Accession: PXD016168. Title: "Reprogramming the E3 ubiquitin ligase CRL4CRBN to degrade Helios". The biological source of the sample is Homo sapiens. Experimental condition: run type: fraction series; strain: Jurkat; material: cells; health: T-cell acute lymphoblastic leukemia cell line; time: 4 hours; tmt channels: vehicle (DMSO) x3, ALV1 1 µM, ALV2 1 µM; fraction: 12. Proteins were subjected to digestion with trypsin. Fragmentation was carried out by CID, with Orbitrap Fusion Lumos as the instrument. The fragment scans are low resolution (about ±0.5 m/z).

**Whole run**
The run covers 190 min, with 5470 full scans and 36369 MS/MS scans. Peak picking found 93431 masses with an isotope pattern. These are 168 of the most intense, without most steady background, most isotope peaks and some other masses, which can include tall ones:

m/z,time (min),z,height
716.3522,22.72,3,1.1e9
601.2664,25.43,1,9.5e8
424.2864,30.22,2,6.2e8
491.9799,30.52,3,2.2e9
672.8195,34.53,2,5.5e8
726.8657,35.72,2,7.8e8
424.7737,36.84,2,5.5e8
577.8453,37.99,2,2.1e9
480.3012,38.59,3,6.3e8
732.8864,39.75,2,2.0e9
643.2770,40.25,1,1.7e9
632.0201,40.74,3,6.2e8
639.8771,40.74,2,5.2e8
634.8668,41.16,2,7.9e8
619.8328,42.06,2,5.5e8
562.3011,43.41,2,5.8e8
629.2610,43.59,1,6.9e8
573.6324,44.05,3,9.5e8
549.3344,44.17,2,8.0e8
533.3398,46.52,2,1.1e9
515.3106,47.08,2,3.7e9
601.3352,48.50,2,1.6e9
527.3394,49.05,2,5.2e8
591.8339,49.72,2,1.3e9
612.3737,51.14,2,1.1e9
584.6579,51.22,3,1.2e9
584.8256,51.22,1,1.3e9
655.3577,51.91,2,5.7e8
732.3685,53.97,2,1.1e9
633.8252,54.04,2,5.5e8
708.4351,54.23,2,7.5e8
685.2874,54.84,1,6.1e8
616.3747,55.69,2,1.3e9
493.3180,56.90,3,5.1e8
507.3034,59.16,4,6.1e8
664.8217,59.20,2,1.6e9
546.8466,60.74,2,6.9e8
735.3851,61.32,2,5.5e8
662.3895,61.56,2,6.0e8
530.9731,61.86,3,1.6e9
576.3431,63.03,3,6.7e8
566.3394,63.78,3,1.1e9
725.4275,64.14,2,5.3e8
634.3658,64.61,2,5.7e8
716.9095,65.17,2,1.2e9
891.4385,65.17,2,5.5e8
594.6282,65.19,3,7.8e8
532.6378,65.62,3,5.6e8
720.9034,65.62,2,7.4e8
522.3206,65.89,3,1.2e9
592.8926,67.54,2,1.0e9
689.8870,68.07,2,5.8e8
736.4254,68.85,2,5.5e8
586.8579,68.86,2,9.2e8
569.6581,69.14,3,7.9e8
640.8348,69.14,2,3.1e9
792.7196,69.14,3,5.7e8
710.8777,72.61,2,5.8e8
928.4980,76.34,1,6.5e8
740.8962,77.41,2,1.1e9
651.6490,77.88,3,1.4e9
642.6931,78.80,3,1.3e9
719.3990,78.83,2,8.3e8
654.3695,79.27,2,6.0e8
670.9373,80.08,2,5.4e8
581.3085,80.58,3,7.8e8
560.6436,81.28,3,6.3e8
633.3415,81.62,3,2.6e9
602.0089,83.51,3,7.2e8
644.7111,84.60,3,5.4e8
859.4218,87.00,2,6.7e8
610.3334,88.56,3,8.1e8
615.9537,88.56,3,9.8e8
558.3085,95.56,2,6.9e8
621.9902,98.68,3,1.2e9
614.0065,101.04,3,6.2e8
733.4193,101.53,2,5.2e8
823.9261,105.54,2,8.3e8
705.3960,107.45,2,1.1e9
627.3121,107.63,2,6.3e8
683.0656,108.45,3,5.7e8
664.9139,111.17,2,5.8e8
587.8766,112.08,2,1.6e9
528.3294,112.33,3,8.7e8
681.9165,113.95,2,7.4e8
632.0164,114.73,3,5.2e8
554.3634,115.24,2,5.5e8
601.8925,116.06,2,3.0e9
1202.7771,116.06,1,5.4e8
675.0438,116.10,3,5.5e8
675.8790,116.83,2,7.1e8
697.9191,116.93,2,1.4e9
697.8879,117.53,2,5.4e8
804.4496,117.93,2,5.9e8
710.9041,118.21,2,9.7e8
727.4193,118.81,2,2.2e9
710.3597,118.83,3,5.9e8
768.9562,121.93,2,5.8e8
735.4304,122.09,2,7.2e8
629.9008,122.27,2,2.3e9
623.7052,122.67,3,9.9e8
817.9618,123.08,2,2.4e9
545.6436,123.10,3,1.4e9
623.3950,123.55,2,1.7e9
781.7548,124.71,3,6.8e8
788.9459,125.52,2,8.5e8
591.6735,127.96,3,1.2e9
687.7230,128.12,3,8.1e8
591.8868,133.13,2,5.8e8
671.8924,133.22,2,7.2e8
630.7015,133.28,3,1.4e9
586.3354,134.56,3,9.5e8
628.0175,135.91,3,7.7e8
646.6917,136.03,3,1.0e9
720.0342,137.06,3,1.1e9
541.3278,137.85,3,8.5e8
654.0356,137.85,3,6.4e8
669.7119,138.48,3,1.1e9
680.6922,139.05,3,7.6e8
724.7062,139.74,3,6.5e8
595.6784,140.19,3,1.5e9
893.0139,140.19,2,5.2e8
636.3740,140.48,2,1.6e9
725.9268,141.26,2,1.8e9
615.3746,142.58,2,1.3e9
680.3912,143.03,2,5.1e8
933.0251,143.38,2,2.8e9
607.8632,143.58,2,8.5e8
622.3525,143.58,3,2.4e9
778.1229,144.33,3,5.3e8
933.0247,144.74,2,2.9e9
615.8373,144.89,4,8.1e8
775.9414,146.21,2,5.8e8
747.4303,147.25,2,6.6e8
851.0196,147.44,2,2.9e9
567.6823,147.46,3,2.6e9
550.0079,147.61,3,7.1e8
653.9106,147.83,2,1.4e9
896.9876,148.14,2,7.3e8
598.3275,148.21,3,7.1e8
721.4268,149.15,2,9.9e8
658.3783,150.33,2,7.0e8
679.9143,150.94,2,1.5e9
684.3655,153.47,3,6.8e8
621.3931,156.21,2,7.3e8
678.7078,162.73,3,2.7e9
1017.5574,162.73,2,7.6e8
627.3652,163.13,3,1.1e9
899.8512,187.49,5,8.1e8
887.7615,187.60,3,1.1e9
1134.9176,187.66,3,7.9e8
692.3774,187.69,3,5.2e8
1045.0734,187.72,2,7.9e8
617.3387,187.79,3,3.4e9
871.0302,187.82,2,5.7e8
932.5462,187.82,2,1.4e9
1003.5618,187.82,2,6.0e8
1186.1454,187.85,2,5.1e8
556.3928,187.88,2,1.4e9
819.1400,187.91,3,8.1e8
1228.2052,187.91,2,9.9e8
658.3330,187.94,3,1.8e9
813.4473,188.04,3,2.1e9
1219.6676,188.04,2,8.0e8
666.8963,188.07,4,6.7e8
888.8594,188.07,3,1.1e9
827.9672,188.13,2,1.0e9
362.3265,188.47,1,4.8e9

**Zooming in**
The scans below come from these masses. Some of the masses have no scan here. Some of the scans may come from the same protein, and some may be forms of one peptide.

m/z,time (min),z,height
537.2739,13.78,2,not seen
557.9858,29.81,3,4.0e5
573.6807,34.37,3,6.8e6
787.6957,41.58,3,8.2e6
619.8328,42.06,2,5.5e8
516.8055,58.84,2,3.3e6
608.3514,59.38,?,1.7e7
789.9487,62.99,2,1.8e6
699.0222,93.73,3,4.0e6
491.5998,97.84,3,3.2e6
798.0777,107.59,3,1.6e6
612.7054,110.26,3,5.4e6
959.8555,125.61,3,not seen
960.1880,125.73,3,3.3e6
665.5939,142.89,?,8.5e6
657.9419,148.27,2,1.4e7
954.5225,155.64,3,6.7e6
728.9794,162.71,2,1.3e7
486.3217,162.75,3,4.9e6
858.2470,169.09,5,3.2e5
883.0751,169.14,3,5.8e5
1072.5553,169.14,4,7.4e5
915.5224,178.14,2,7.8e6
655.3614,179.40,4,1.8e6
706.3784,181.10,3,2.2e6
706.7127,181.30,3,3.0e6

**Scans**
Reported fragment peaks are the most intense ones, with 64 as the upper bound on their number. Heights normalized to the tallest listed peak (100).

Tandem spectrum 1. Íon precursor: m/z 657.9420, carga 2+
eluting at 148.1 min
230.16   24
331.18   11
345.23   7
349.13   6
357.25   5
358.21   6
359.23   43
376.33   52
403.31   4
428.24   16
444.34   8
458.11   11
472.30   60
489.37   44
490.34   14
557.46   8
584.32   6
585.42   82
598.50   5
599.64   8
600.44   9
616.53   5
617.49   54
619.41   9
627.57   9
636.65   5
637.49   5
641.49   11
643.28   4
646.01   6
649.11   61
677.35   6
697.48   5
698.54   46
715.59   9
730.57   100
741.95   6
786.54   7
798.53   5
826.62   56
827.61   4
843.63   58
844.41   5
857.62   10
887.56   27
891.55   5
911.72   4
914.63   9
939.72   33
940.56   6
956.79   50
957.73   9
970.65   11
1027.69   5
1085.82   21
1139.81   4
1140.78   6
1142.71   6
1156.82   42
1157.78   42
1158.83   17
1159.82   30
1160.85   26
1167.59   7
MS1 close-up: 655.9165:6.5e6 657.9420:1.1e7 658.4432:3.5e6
Assigned peaks:
331.18 → a1
359.23 → b1
376.33 → y1
444.34 → a2
472.30 → b2
489.37 → y2
490.34 → y2 iso1
557.46 → a3
585.42 → b3
600.44 → y3-NH3
617.49 → y3
649.11 → p-H2O^2+
698.54 → b4
730.57 → y4
798.53 → a5
826.62 → b5
827.61 → b5 iso1
843.63 → y5
911.72 → a6
939.72 → b6
940.56 → b6 iso1
956.79 → y6
957.73 → y6 iso1
What it could be:
1. (+229.16)-ELLIQLK(+229.16) [85%]
2. anything else [15%]
From: Sacsin (SACS, Q9NZJ4) (or a close relative)

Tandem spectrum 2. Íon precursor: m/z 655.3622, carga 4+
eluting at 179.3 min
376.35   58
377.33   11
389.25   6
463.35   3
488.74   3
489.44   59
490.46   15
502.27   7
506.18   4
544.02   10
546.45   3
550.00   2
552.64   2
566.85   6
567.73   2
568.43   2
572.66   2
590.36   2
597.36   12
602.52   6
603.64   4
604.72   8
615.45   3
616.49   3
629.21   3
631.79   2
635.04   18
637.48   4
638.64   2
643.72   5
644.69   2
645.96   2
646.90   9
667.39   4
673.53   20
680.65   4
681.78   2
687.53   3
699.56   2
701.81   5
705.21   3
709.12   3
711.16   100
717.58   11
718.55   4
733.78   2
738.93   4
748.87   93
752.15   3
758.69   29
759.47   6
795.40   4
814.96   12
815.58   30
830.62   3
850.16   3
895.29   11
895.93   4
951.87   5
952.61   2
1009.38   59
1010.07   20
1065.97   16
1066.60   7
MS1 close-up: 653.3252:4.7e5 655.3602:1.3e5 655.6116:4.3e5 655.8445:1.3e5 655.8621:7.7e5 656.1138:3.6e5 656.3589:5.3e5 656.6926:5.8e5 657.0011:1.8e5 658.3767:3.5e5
Assigned peaks:
376.35 → y1
377.33 → y1 iso1
489.44 → y2
490.46 → y2 iso1
602.52 → y3
615.45 → a3
717.58 → y4
718.55 → y4 iso1
758.69 → b11^2+
814.96 → b12^2+
830.62 → y5
895.29 → b13^2+
1009.38 → b15^2+
1065.97 → b16^2+
What it could be:
1. (+229.16)-IYHC(+57.02)NINSQGVIC(+57.02)LDILK(+229.16) [99%]
From: Ubiquitin-conjugating enzyme E2 E1 (UBE2E1, P51965) (or a close relative)

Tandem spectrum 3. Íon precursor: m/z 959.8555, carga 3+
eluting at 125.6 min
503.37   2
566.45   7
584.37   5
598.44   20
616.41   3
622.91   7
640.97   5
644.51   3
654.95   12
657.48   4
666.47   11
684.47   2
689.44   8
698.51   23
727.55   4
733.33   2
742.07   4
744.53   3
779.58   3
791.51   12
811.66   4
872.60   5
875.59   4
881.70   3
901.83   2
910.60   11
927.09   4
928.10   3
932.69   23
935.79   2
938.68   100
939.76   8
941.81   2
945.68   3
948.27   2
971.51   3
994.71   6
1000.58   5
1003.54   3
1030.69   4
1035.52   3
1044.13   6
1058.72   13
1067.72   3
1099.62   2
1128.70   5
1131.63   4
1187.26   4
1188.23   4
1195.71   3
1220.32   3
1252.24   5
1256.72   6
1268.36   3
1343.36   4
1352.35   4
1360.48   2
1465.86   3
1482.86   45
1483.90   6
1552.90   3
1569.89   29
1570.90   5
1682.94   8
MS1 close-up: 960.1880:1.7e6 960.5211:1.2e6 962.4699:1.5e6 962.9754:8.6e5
Assigned peaks:
503.37 → y4
598.44 → y5-H2O or b9^2+
644.51 → b4
654.95 → b10^2+
698.51 → b11^2+
742.07 → y12^2+
744.53 → y6
791.51 → b5
811.66 → b13^2+
872.60 → y7
875.59 → b14^2+
910.60 → y15^2+
945.68 → b7
1000.58 → y8
1003.54 → b16^2+
1030.69 → a8
1044.13 → y18^2+
1058.72 → b8
1067.72 → b17^2+
1128.70 → y9
1131.63 → b18^2+
1188.23 → b19^2+
1195.71 → b9
1252.24 → b20^2+
1256.72 → y10
1268.36 → y22^2+
1352.35 → b22^2+
1465.86 → y12-NH3
1482.86 → y12
1483.90 → y12 iso1
1552.90 → y13-NH3
1569.89 → y13
1570.90 → y13 iso1
1682.94 → y14
What it could be:
1. (+229.16)-LISTM(+15.99)PGIHLSPEQQQQQLQSLR [99%]
From: Mediator of RNA polymerase II transcription subunit 9 (MED9, Q9NWA0)

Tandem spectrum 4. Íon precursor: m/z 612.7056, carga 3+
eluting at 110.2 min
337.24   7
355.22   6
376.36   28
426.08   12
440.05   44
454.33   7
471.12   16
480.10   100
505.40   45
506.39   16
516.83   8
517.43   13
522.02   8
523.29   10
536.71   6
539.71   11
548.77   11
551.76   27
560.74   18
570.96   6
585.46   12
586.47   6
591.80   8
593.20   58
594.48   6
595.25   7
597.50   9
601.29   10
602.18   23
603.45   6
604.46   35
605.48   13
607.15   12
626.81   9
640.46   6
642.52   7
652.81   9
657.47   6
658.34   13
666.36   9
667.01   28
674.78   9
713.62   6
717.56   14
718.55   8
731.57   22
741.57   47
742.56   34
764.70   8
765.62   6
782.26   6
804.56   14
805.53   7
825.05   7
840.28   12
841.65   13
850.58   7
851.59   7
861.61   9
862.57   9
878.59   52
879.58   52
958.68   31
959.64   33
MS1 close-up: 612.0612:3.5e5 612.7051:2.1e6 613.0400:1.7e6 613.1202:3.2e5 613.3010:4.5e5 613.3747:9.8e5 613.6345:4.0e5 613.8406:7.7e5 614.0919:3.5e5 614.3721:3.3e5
Assigned peaks:
376.36 → y1
440.05 → b6^2+
480.10 → y7^2+
505.40 → y2
506.39 → y2 iso1
516.83 → b8^2+
560.74 → b9^2+
585.46 → b3
604.46 → y3
605.48 → y3 iso1
642.52 → b4
657.47 → b11-H2O^2+
717.56 → y4
718.55 → y4 iso1
741.57 → b5
804.56 → y5
805.53 → y5 iso1
861.61 → y6
878.59 → b6
958.68 → y7
What it could be:
1. (+229.16)-LIEGVHPGSLVEK(+229.16) [99%]
From: Stromal interaction molecule 1 (STIM1, Q13586)

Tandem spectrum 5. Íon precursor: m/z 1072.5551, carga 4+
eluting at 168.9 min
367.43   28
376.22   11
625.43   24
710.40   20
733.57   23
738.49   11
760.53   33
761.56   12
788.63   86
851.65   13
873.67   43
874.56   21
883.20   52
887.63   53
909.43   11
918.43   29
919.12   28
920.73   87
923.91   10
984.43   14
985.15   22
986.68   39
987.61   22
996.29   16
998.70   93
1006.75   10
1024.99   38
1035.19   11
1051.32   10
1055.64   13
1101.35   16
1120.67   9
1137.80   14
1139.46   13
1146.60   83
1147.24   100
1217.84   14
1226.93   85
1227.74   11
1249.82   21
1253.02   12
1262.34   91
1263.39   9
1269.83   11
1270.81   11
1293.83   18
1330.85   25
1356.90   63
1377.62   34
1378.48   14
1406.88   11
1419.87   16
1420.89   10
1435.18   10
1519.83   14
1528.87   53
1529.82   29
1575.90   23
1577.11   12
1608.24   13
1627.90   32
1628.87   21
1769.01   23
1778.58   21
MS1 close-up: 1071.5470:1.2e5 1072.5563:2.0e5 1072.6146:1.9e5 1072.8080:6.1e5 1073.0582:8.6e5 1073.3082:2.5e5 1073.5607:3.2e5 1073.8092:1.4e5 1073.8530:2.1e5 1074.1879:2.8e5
Assigned peaks:
367.43 → y2^2+
376.22 → y1
625.43 → y8^2+
733.57 → y2
760.53 → b5
761.56 → b5 iso1
788.63 → y12^2+
873.67 → b6
874.56 → b6 iso1
883.20 → b15^2+
887.63 → y23^3+
920.73 → y24^3+
986.68 → b7
987.61 → b7 iso1
996.29 → y17^2+
998.70 → b17^2+
1006.75 → y5
1024.99 → y18^2+
1055.64 → b8-H2O
1101.35 → y30^3+
1120.67 → b19^2+
1137.80 → y20-H2O^2+
1146.60 → y20^2+
1217.84 → y21-H2O^2+
1226.93 → y21^2+
1249.82 → y8
1262.34 → y22^2+
1269.83 → b10
1270.81 → b23^2+
1330.85 → y23^2+
1356.90 → b11 or b25^2+
1419.87 → y10
1420.89 → y10 iso1
1435.18 → b27^2+
1519.83 → b29^2+
1528.87 → b13
1529.82 → b13 iso1
1575.90 → y12
1608.24 → y29^2+
1627.90 → b14
1628.87 → b14 iso1
1769.01 → b35-H2O^2+
What it could be:
1. (+229.16)-AEC(+57.02)GLLLSPVSGDVHAC(+57.02)PFGGSVGDGVGIGGESADK(+229.16)K(+229.16) [99%]
From: Microprocessor complex subunit DGCR8 (DGCR8, Q8WYQ5)

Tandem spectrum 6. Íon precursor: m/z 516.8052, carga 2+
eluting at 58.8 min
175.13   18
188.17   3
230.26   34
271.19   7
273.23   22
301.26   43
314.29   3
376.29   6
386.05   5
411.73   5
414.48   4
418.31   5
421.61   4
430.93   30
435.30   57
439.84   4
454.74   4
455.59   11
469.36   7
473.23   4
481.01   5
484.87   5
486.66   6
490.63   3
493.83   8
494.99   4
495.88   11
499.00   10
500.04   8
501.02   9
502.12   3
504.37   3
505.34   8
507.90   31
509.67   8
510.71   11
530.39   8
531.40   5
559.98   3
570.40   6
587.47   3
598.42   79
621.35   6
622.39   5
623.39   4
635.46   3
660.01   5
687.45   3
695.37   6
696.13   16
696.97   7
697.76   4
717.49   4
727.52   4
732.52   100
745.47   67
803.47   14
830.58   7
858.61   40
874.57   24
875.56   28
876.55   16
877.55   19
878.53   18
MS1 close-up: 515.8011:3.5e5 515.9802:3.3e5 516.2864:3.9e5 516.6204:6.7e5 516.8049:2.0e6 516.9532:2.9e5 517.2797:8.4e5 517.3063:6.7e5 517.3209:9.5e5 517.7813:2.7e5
Assigned peaks:
175.13 → y1
271.19 → y2-NH3
273.23 → a1
301.26 → b1
418.31 → y3-NH3
435.30 → y3
469.36 → b3
507.90 → p-H2O^2+
570.40 → a4
598.42 → b4
635.46 → y5
717.49 → a5
727.52 → b5-H2O
732.52 → y6
745.47 → b5
830.58 → a6
858.61 → b6
What it could be:
1. (+229.16)-APAEFIR [98%]
From: Sacsin (SACS, Q9NZJ4)

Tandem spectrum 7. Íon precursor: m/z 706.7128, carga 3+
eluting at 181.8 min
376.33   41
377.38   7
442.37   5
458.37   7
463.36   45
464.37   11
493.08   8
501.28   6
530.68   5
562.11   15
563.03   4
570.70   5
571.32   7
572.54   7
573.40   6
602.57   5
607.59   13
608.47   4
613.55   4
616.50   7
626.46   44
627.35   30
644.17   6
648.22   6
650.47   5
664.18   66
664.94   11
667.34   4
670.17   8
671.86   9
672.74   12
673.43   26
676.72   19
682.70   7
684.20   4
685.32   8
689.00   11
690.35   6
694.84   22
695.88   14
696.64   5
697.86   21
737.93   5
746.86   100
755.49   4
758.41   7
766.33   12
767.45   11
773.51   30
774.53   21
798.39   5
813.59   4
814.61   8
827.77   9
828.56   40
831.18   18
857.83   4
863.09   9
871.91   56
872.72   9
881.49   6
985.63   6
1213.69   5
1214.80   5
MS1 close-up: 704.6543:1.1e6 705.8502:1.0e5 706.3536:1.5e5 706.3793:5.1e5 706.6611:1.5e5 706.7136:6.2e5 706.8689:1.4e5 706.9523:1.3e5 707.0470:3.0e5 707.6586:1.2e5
Assigned peaks:
376.33 → y1
377.38 → y1 iso1
442.37 → b2
463.36 → y2
464.37 → y2 iso1
493.08 → b7^2+
602.57 → b3
607.59 → b9-H2O^2+
616.50 → b9^2+
626.46 → y3
664.18 → b10-H2O^2+
672.74 → b10^2+
746.86 → b11^2+
755.49 → y4-H2O
773.51 → y4
871.91 → b13^2+
1213.69 → b9-H2O
What it could be:
1. (+229.16)-LVC(+57.02)VGPEC(+57.02)SLFYSK(+229.16) selected as M+1 [99%]
From: Cysteine-rich DPF motif domain-containing protein 1 (CDPF1, Q6NVV7)

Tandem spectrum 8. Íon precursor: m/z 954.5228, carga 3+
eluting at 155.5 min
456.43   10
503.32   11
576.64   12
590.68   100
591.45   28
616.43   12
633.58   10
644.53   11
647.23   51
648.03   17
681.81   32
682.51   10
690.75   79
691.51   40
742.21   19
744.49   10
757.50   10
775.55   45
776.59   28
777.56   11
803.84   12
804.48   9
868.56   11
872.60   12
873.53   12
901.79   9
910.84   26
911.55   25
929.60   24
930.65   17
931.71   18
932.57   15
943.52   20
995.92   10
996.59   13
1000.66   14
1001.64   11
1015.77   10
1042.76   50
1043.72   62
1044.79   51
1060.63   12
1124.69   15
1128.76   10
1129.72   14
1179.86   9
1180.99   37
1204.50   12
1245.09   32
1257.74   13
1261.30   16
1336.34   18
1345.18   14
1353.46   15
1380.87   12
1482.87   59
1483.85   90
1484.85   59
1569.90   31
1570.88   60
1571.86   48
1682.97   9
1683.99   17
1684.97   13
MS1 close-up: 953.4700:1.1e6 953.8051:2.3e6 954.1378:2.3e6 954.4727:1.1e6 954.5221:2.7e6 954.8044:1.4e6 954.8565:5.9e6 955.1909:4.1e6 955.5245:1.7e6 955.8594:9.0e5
Relative to scan 3, this peptide measures about 16.00 Da lighter. The peaks in common include that scan's y6, y8, y9, y12, y12^2+, y13, y14 and y15^2+. Moved by the same mass, divided by the ion's charge: that scan's b5 to 775.55, b7 to 929.60, b8 to 1042.76, b9 to 1179.86, b10^2+ to 647.23.
Assigned peaks:
456.43 → b2
503.32 → y4
590.68 → b9^2+
616.43 → y5
644.53 → b4
647.23 → b10^2+
690.75 → b11^2+
742.21 → y12^2+
744.49 → y6
757.50 → b5-H2O
775.55 → b5
776.59 → b5 iso1
803.84 → b13^2+
872.60 → y7 or b6
910.84 → y15^2+
911.55 → b7-H2O
929.60 → b7
930.65 → b7 iso1
931.71 → b15^2+
995.92 → b16^2+ or y17^2+
1000.66 → y8
1001.64 → y8 iso1
1042.76 → b8
1128.76 → y9
1179.86 → b9
1482.87 → y12
1569.90 → y13
1682.97 → y14
What it could be:
1. (+229.16)-LISTMPGIHLSPEQQQQQLQSLR [99%]
From: Mediator of RNA polymerase II transcription subunit 9 (MED9, Q9NWA0)

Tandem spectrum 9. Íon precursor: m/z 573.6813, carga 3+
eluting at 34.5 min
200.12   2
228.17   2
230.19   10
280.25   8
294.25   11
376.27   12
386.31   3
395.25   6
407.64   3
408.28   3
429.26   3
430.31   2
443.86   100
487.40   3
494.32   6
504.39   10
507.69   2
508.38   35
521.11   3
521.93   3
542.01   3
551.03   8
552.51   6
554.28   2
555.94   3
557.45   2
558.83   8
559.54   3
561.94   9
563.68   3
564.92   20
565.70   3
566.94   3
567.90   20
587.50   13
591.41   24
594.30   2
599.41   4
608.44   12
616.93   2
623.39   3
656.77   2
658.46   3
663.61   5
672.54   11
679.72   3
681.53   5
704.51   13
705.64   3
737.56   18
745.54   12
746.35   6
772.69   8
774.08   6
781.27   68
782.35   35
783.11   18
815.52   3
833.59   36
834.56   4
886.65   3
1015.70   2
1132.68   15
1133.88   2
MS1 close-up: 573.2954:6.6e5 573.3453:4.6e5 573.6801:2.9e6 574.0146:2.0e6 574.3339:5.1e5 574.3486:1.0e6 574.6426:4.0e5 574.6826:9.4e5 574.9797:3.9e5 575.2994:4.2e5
Assigned peaks:
294.25 → b1^2+
376.27 → y1
386.31 → b3^2+
443.86 → b4^2+
487.40 → y2-NH3
504.39 → y2
508.38 → b5^2+
559.54 → a1
564.92 → b6^2+
566.94 → y8^2+
567.90 → p-H2O^3+
587.50 → b1
591.41 → y3
599.41 → b7-H2O^2+
608.44 → b7^2+
672.54 → b8^2+
704.51 → y4
705.64 → y4 iso1
815.52 → y5-H2O
833.59 → y5
834.56 → y5 iso1
886.65 → b4
1015.70 → b5
1132.68 → y8
What it could be:
1. (+229.16)-K(+229.16)PSDELSQK(+229.16) [99%]
From: Sacsin (SACS, Q9NZJ4)

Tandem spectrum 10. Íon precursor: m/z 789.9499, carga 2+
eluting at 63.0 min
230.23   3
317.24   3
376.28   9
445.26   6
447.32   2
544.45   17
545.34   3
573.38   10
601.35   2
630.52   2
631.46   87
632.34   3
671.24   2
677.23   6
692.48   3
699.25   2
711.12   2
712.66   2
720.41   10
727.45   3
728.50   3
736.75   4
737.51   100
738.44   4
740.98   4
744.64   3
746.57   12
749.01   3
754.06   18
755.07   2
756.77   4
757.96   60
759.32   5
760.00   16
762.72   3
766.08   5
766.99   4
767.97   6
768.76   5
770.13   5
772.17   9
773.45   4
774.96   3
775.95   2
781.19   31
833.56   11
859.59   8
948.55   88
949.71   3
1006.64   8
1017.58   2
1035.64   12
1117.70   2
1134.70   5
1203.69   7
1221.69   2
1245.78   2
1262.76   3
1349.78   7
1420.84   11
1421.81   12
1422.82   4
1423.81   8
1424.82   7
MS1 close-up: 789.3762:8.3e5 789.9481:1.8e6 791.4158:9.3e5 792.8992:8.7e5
Assigned peaks:
317.24 → b1
376.28 → y1
445.26 → b2
447.32 → y2
544.45 → y3
573.38 → b3
631.46 → y4
632.34 → y4 iso1
692.48 → a4
720.41 → b4
746.57 → y5
781.19 → p-H2O^2+
833.56 → b5
859.59 → y6
948.55 → b6
949.71 → b6 iso1
1006.64 → y7
1017.58 → b7-H2O
1035.64 → b7
1117.70 → y8-NH3
1134.70 → y8
1203.69 → b9
1245.78 → y9-NH3
1262.76 → y9
What it could be:
1. (+229.16)-SQQFLDSPAK(+229.16) [99%]
From: RNA-binding protein 15 (RBM15, Q96T37)

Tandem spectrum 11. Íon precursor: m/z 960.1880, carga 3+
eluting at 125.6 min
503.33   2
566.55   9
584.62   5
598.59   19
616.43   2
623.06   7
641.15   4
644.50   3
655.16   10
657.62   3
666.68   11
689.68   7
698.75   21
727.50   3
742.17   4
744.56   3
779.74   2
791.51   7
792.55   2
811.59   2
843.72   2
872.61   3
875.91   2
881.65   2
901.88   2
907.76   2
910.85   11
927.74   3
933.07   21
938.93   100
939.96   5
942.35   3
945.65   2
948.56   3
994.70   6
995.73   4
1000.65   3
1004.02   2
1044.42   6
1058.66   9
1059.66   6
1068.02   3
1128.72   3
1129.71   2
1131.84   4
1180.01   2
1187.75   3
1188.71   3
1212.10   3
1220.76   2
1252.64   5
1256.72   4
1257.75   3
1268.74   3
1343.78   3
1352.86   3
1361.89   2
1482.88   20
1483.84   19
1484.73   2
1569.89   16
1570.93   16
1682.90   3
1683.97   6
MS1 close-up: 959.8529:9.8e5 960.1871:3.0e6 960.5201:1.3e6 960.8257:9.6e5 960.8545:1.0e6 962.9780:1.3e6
Relative to scan 3, this peptide measures about 1.00 Da heavier. Shared peaks include that scan's b20^2+, y4, y6, y7, y8, y9, y15^2+ and y22^2+.
Assigned peaks:
503.33 → y4
598.59 → b9^2+
616.43 → y5
644.50 → b4
655.16 → b10^2+
698.75 → b11^2+
727.50 → y6-NH3
744.56 → y6
791.51 → b5
792.55 → b5 iso1
811.59 → b13^2+
872.61 → y7
910.85 → y15^2+
945.65 → b7
1000.65 → y8
1004.02 → b16^2+
1058.66 → b8
1059.66 → b8 iso1
1128.72 → y9
1129.71 → y9 iso1
1212.10 → y21^2+
1252.64 → b20^2+
1268.74 → y22^2+
1352.86 → b22^2+
1683.97 → y14
What it could be:
1. (+229.16)-LISTM(+15.99)PGIHLSPEQ(+0.98)QQQQLQSLR [65%]
2. (+229.16)-LISTM(+15.99)PGIHLSPEQQ(+0.98)QQQLQSLR [20%]
3. anything else [15%]
From: Mediator of RNA polymerase II transcription subunit 9 (MED9, Q9NWA0)

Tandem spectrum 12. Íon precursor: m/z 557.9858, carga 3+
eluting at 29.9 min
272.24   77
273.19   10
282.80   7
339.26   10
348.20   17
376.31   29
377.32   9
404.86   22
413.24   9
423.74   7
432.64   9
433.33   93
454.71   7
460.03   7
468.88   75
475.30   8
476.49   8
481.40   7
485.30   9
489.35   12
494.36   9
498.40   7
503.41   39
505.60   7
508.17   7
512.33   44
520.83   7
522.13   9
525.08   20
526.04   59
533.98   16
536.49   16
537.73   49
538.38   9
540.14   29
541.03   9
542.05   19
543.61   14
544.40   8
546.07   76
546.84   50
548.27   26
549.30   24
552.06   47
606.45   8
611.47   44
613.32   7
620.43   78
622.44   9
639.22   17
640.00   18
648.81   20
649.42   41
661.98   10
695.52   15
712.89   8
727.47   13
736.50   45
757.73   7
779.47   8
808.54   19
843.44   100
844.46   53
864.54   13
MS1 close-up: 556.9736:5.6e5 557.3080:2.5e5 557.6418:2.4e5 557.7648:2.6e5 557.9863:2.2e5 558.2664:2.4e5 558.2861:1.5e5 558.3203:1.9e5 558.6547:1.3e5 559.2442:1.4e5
Assigned peaks:
348.20 → b4^2+
376.31 → y1
377.32 → y1 iso1
404.86 → b5^2+
423.74 → y6-H2O^2+
433.33 → y2
468.88 → b6^2+
481.40 → b2
489.35 → y7^2+
512.33 → b7^2+
546.07 → y8^2+
552.06 → p-H2O^3+
611.47 → b9-H2O^2+
620.43 → b9^2+
640.00 → b10-H2O^2+
648.81 → b10^2+
649.42 → y4
695.52 → b4
736.50 → y5
808.54 → b5
864.54 → y6
What it could be:
1. (+229.16)-NHTLLQSSEGK(+229.16) [99%]
From: Sacsin (SACS, Q9NZJ4)

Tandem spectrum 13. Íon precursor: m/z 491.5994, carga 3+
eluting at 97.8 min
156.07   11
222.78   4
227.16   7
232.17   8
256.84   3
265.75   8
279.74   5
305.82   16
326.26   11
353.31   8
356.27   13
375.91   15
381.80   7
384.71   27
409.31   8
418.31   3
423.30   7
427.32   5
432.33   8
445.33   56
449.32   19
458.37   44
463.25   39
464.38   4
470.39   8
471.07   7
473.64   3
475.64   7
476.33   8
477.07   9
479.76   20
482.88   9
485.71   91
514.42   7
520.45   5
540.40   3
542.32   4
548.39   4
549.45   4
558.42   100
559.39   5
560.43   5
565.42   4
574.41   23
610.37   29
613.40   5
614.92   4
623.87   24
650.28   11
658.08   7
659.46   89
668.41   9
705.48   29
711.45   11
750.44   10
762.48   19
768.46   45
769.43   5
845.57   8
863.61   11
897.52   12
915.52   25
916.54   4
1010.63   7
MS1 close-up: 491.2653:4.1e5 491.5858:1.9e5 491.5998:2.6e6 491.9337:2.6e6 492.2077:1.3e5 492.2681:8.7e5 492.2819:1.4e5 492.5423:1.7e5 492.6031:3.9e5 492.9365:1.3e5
Assigned peaks:
156.07 → y1
227.16 → y2
305.82 → y5^2+
326.26 → y3
353.31 → b4^2+
356.27 → y6^2+
375.91 → y7-H2O^2+
381.80 → b5^2+
384.71 → y7^2+
423.30 → b6-H2O^2+
427.32 → b2-H2O
432.33 → b6^2+
445.33 → b2
449.32 → y8-H2O^2+
458.37 → y8^2+
463.25 → y4
464.38 → y4 iso1
485.71 → p-H2O^3+
540.40 → b3-H2O
558.42 → b3
559.39 → b3 iso1
574.41 → b8^2+
610.37 → y5
614.92 → b9-H2O^2+
623.87 → b9^2+
659.46 → b10^2+
705.48 → b4
711.45 → y6
750.44 → y7-H2O
762.48 → b5
768.46 → y7
769.43 → y7 iso1
845.57 → b6-H2O
863.61 → b6
897.52 → y8-H2O
915.52 → y8
916.54 → y8 iso1
1010.63 → b7
What it could be:
1. (+229.16)-NTLFGTFHVAH [99%]
From: Stromal interaction molecule 1 (STIM1, Q13586)

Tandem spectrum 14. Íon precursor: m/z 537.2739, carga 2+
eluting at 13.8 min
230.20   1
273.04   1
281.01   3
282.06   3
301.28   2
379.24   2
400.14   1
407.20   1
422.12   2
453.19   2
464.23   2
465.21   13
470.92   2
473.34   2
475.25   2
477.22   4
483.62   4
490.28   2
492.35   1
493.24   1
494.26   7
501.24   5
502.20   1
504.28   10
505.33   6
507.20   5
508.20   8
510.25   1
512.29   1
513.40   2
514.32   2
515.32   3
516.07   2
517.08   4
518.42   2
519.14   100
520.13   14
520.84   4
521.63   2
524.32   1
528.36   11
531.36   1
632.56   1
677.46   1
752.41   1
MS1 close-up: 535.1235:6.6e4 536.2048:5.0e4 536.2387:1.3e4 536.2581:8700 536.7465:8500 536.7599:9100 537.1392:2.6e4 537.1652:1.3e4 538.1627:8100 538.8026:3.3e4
Assigned peaks: no assignments
What it could be: no reliable match

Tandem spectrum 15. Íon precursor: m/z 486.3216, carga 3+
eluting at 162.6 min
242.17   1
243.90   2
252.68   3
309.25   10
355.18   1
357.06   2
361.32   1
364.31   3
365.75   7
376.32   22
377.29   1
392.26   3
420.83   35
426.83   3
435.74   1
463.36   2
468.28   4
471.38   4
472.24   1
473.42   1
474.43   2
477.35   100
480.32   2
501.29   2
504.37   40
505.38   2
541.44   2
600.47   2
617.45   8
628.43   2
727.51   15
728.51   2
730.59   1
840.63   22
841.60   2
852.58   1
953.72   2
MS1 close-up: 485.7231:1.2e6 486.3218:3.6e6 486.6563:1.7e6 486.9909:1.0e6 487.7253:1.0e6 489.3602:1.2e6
Assigned peaks:
252.68 → y2^2+
309.25 → y3^2+
364.31 → b5^2+
365.75 → y4^2+
376.32 → y1
377.29 → y1 iso1
420.83 → b6^2+
468.28 → b7-H2O^2+
477.35 → b7^2+
504.37 → y2
505.38 → y2 iso1
541.44 → b8^2+
617.45 → y3
628.43 → b4
727.51 → b5
728.51 → b5 iso1
730.59 → y4
840.63 → b6
841.60 → b6 iso1
953.72 → b7
What it could be:
1. (+229.16)-IADVVLLQK(+229.16) [90%]
From: Inositol 1,4,5-trisphosphate-gated calcium channel ITPR3 (ITPR3, Q14573)

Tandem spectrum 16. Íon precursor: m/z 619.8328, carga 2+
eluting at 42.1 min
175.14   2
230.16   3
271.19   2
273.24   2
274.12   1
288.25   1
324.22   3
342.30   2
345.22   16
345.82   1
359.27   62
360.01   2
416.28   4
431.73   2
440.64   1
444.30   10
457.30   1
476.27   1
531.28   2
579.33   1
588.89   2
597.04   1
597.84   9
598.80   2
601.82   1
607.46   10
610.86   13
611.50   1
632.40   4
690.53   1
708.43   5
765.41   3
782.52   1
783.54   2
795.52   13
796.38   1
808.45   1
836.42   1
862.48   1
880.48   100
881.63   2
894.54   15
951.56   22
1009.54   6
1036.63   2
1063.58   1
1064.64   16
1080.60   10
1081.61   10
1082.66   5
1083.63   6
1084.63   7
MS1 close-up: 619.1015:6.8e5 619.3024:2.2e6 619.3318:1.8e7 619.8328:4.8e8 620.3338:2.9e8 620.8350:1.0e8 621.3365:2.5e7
Assigned peaks:
175.14 → y1
288.25 → y2
345.22 → b1
359.27 → y3
416.28 → a2
444.30 → b2
531.28 → y5
607.46 → b3
610.86 → p-H2O^2+
632.40 → y6
708.43 → b4
765.41 → b5
795.52 → y7
796.38 → y7 iso1
880.48 → b6
881.63 → b6 iso1
894.54 → y8
951.56 → b7
1036.63 → a8
1064.64 → b8
What it could be:
1. (+229.16)-DVYTGDALR [99%]
From: Proteasome subunit beta type-1 (PSMB1, P20618)

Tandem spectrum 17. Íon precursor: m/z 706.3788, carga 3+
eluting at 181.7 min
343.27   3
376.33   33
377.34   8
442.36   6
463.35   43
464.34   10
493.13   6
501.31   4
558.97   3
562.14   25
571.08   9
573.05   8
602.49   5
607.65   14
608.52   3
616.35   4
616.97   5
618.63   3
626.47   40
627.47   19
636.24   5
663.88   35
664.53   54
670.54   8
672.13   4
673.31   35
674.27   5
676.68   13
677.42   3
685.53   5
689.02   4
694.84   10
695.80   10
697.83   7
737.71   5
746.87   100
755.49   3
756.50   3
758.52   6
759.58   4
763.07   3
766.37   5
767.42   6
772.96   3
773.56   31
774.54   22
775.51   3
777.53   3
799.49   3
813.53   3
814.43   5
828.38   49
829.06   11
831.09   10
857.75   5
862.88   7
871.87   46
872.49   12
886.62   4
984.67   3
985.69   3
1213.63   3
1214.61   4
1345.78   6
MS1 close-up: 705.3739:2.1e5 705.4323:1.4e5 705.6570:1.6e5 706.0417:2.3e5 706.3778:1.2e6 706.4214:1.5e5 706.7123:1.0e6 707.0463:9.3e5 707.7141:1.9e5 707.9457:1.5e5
Assigned peaks:
343.27 → b1
376.33 → y1
377.34 → y1 iso1
442.36 → b2
463.35 → y2
464.34 → y2 iso1
573.05 → b8^2+
602.49 → b3
607.65 → b9-H2O^2+
616.35 → b9^2+
626.47 → y3
627.47 → y3 iso1
663.88 → b10-H2O^2+
673.31 → b10^2+
746.87 → b11^2+
755.49 → y4-H2O
773.56 → y4
828.38 → b12^2+
871.87 → b13^2+
886.62 → y5
984.67 → b7
1213.63 → b9-H2O
What it could be:
1. (+229.16)-LVC(+57.02)VGPEC(+57.02)SLFYSK(+229.16) [99%]
From: Cysteine-rich DPF motif domain-containing protein 1 (CDPF1, Q6NVV7)

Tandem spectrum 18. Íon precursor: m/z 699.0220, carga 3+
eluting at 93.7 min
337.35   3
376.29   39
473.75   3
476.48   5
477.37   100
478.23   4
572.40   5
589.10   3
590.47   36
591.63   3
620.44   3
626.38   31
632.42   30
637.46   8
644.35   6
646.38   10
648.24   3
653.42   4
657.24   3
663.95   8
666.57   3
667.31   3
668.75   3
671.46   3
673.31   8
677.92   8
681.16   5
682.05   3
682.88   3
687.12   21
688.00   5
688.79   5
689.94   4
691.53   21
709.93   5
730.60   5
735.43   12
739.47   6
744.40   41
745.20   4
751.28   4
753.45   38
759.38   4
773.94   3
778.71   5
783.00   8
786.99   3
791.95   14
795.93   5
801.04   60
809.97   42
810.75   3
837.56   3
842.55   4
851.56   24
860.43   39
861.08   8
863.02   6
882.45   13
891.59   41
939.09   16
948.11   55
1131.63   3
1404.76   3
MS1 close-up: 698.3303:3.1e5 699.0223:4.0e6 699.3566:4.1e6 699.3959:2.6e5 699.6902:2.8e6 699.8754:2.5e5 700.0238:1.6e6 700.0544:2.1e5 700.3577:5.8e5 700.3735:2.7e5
Assigned peaks:
376.29 → y1
477.37 → y2
478.23 → y2 iso1
572.40 → y3-H2O
590.47 → y3
591.63 → y3 iso1
632.42 → y15^3+
646.38 → b12^2+
673.31 → y4-H2O
691.53 → y4
739.47 → y11^2+
744.40 → b14-H2O^2+
753.45 → b14^2+
783.00 → y12^2+
801.04 → b15-H2O^2+
809.97 → b15^2+
851.56 → b16-H2O^2+
860.43 → b16^2+
863.02 → y13^2+
882.45 → y14-H2O^2+
891.59 → y14^2+
939.09 → y15-H2O^2+
948.11 → y15^2+
1131.63 → b11
1404.76 → b13
What it could be:
1. TVIGC(+57.02)SGFHGDC(+57.02)LTLTK(+229.16) [99%]
From: Proteasome subunit beta type-1 (PSMB1, P20618)

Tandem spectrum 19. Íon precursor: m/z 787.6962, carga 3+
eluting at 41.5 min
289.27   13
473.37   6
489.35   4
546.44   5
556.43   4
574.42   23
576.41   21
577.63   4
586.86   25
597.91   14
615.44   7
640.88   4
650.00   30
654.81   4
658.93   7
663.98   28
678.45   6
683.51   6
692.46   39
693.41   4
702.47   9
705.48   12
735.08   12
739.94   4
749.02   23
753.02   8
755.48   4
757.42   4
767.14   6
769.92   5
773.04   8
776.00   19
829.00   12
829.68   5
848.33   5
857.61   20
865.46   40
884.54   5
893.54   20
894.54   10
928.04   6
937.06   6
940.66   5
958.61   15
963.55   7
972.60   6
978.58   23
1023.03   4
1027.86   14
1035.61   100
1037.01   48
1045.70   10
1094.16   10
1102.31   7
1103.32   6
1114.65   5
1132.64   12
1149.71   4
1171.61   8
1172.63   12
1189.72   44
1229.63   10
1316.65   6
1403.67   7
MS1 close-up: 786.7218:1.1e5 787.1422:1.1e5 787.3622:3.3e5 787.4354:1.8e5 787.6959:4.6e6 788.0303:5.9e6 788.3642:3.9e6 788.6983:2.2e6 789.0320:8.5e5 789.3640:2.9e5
Assigned peaks:
289.27 → y2
473.37 → b2
489.35 → y4
546.44 → a3
556.43 → b3-H2O
574.42 → b3
576.41 → y5
586.86 → y10^2+
615.44 → y11^2+
650.00 → y12-H2O^2+
658.93 → y12^2+
663.98 → b10^2+
683.51 → b11-H2O^2+
692.46 → b11^2+
702.47 → y13^2+
705.48 → y6
739.94 → b12-H2O^2+
749.02 → b12^2+
753.02 → y14^2+
829.00 → b13^2+
857.61 → b5
865.46 → y7
884.54 → b14-H2O^2+
893.54 → b14^2+
928.04 → b15-H2O^2+
937.06 → b15^2+
940.66 → b6-H2O
958.61 → b6
963.55 → b16-H2O^2+
972.60 → b16^2+
978.58 → y8
1035.61 → y9
1037.01 → b17^2+
1045.70 → b7
1094.16 → b18^2+
1114.65 → b8-H2O
1132.64 → b8
1171.61 → b9-H2O
1172.63 → y10
1189.72 → b9
1229.63 → y11
1316.65 → y12
1403.67 → y13
What it could be:
1. (+229.16)-ENTPWTSSGHGLC(+57.02)ESAENR [99%]
From: G patch domain-containing protein 2-like (GPATCH2L, Q9NWQ4)

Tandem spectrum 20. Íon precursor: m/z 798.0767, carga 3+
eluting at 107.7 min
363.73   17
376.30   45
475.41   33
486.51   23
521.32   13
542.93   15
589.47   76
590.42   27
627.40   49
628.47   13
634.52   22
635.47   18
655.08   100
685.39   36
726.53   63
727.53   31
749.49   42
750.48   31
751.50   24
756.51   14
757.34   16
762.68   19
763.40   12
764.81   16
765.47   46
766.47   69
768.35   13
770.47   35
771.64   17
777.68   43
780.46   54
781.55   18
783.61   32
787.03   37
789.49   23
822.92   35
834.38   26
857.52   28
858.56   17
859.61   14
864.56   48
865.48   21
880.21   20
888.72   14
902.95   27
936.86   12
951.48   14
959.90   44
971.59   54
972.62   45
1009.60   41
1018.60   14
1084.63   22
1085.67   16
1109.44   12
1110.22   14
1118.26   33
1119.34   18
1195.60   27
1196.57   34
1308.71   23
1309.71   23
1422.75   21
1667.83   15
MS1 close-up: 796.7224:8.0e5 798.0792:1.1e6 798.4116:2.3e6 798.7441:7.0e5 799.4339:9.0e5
Assigned peaks:
363.73 → y4^2+
376.30 → y1
475.41 → y2
486.51 → y6^2+
521.32 → b2
542.93 → y7^2+ or y12-H2O^3+
589.47 → y3
590.42 → y3 iso1
634.52 → b3
655.08 → b9^2+
726.53 → y4
727.53 → y4 iso1
749.49 → b4
764.81 → y11^2+
768.35 → b11^2+
834.38 → b12^2+
857.52 → y5
858.56 → y5 iso1
864.56 → b5
865.48 → b5 iso1
880.21 → y13^2+
936.86 → y14^2+
959.90 → b14^2+
971.59 → y6
1084.63 → y7
1085.67 → y7 iso1
1195.60 → b8
1308.71 → b9
1309.71 → b9 iso1
What it could be:
1. (+229.16)-QYLDDC(+57.02)GNIINMHNVK(+229.16) [99%]
From: Cyclin-dependent kinase 16 (CDK16, Q00536)

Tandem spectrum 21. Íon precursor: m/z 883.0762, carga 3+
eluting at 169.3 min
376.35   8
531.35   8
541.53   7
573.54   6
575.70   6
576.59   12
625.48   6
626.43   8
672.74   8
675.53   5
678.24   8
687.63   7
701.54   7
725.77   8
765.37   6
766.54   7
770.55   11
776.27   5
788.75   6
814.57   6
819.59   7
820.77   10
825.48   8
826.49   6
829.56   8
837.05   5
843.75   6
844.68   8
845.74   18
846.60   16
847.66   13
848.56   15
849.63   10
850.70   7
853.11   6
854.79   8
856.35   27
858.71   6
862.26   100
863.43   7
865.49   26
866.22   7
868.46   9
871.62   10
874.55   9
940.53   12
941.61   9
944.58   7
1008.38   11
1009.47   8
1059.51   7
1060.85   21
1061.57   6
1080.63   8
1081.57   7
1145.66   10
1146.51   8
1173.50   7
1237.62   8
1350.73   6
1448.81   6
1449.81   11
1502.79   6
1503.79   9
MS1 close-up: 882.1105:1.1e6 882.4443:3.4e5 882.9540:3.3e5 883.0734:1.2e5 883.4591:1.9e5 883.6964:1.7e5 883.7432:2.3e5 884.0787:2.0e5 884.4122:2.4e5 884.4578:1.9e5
Assigned peaks:
531.35 → b3
573.54 → y8^2+
678.24 → b4
765.37 → y5
820.77 → b12^2+
825.48 → b5
868.46 → b13-H2O^2+
940.53 → b6
941.61 → b6 iso1
1008.38 → y7
1009.47 → y7 iso1
1145.66 → y8
1146.51 → y8 iso1
1502.79 → b11
What it could be:
1. (+229.16)-VSDFFDQSSFLHNEM(+15.99)EWQR [90%]
From: Inositol 1,4,5-trisphosphate-gated calcium channel ITPR3 (ITPR3, Q14573)

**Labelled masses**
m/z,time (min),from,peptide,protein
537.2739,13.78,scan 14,no label,-
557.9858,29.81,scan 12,(+229.16)-NHTLLQSSEGK(+229.16),SACS
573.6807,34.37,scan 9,(+229.16)-K(+229.16)PSDELSQK(+229.16),SACS
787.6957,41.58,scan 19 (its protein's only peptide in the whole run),(+229.16)-ENTPWTSSGHGLC(+57.02)ESAENR,GPATCH2L (rests on one peptide)
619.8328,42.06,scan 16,(+229.16)-DVYTGDALR,PSMB1
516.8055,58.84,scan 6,(+229.16)-APAEFIR,SACS
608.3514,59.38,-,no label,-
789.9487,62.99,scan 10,(+229.16)-SQQFLDSPAK(+229.16),RBM15
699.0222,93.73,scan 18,TVIGC(+57.02)SGFHGDC(+57.02)LTLTK(+229.16),PSMB1
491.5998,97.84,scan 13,(+229.16)-NTLFGTFHVAH,STIM1
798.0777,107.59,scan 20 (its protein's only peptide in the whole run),(+229.16)-QYLDDC(+57.02)GNIINMHNVK(+229.16),CDK16 (rests on one peptide)
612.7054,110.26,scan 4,(+229.16)-LIEGVHPGSLVEK(+229.16),STIM1
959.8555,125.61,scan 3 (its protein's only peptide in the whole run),(+229.16)-LISTM(+15.99)PGIHLSPEQQQQQLQSLR,MED9 (rests on one peptide)
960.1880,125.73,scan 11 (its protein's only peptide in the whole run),(+229.16)-LISTM(+15.99)PGIHLSPEQ(+0.98)QQQQLQSLR (uncertain),MED9 (rests on one peptide)
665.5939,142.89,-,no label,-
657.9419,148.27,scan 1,(+229.16)-ELLIQLK(+229.16),SACS (or a close relative)
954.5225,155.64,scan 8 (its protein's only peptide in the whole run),(+229.16)-LISTMPGIHLSPEQQQQQLQSLR,MED9 (rests on one peptide)
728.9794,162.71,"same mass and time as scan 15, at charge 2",(+229.16)-IADVVLLQK(+229.16),ITPR3
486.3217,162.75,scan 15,(+229.16)-IADVVLLQK(+229.16),ITPR3
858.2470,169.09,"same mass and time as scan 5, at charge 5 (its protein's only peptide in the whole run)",(+229.16)-AEC(+57.02)GLLLSPVSGDVHAC(+57.02)PFGGSVGDGVGIGGESADK(+229.16)K(+229.16),DGCR8 (rests on one peptide)
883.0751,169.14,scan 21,(+229.16)-VSDFFDQSSFLHNEM(+15.99)EWQR,ITPR3
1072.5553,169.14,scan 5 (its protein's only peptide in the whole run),(+229.16)-AEC(+57.02)GLLLSPVSGDVHAC(+57.02)PFGGSVGDGVGIGGESADK(+229.16)K(+229.16),DGCR8 (rests on one peptide)
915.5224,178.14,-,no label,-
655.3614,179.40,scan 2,(+229.16)-IYHC(+57.02)NINSQGVIC(+57.02)LDILK(+229.16),UBE2E1 (or a close relative)
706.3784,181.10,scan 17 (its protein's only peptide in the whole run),(+229.16)-LVC(+57.02)VGPEC(+57.02)SLFYSK(+229.16),CDPF1 (rests on one peptide)
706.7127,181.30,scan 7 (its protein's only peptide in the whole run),(+229.16)-LVC(+57.02)VGPEC(+57.02)SLFYSK(+229.16) selected as M+1,CDPF1 (rests on one peptide)

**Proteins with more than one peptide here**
- Scans 1, 6, 9 and 12: 4 peptides of Sacsin (SACS, Q9NZJ4). These scans cover residues 1138-1148, 1803-1811, 2924-2930 and 3659-3665 of its 4579 residues. 1 of the peptides could also come from a close relative.
- Scans 4 and 13: 2 peptides of Stromal interaction molecule 1 (STIM1, Q13586). These scans cover residues 388-398 and 559-571 of its 685 residues.
- Scans 15 and 21: 2 peptides of Inositol 1,4,5-trisphosphate-gated calcium channel ITPR3 (ITPR3, Q14573). These scans cover residues 84-92 and 2168-2186 of its 2671 residues.
- Scans 16 and 18: 2 peptides of Proteasome subunit beta type-1 (PSMB1, P20618). These scans cover residues 78-94 and 214-222 of its 241 residues.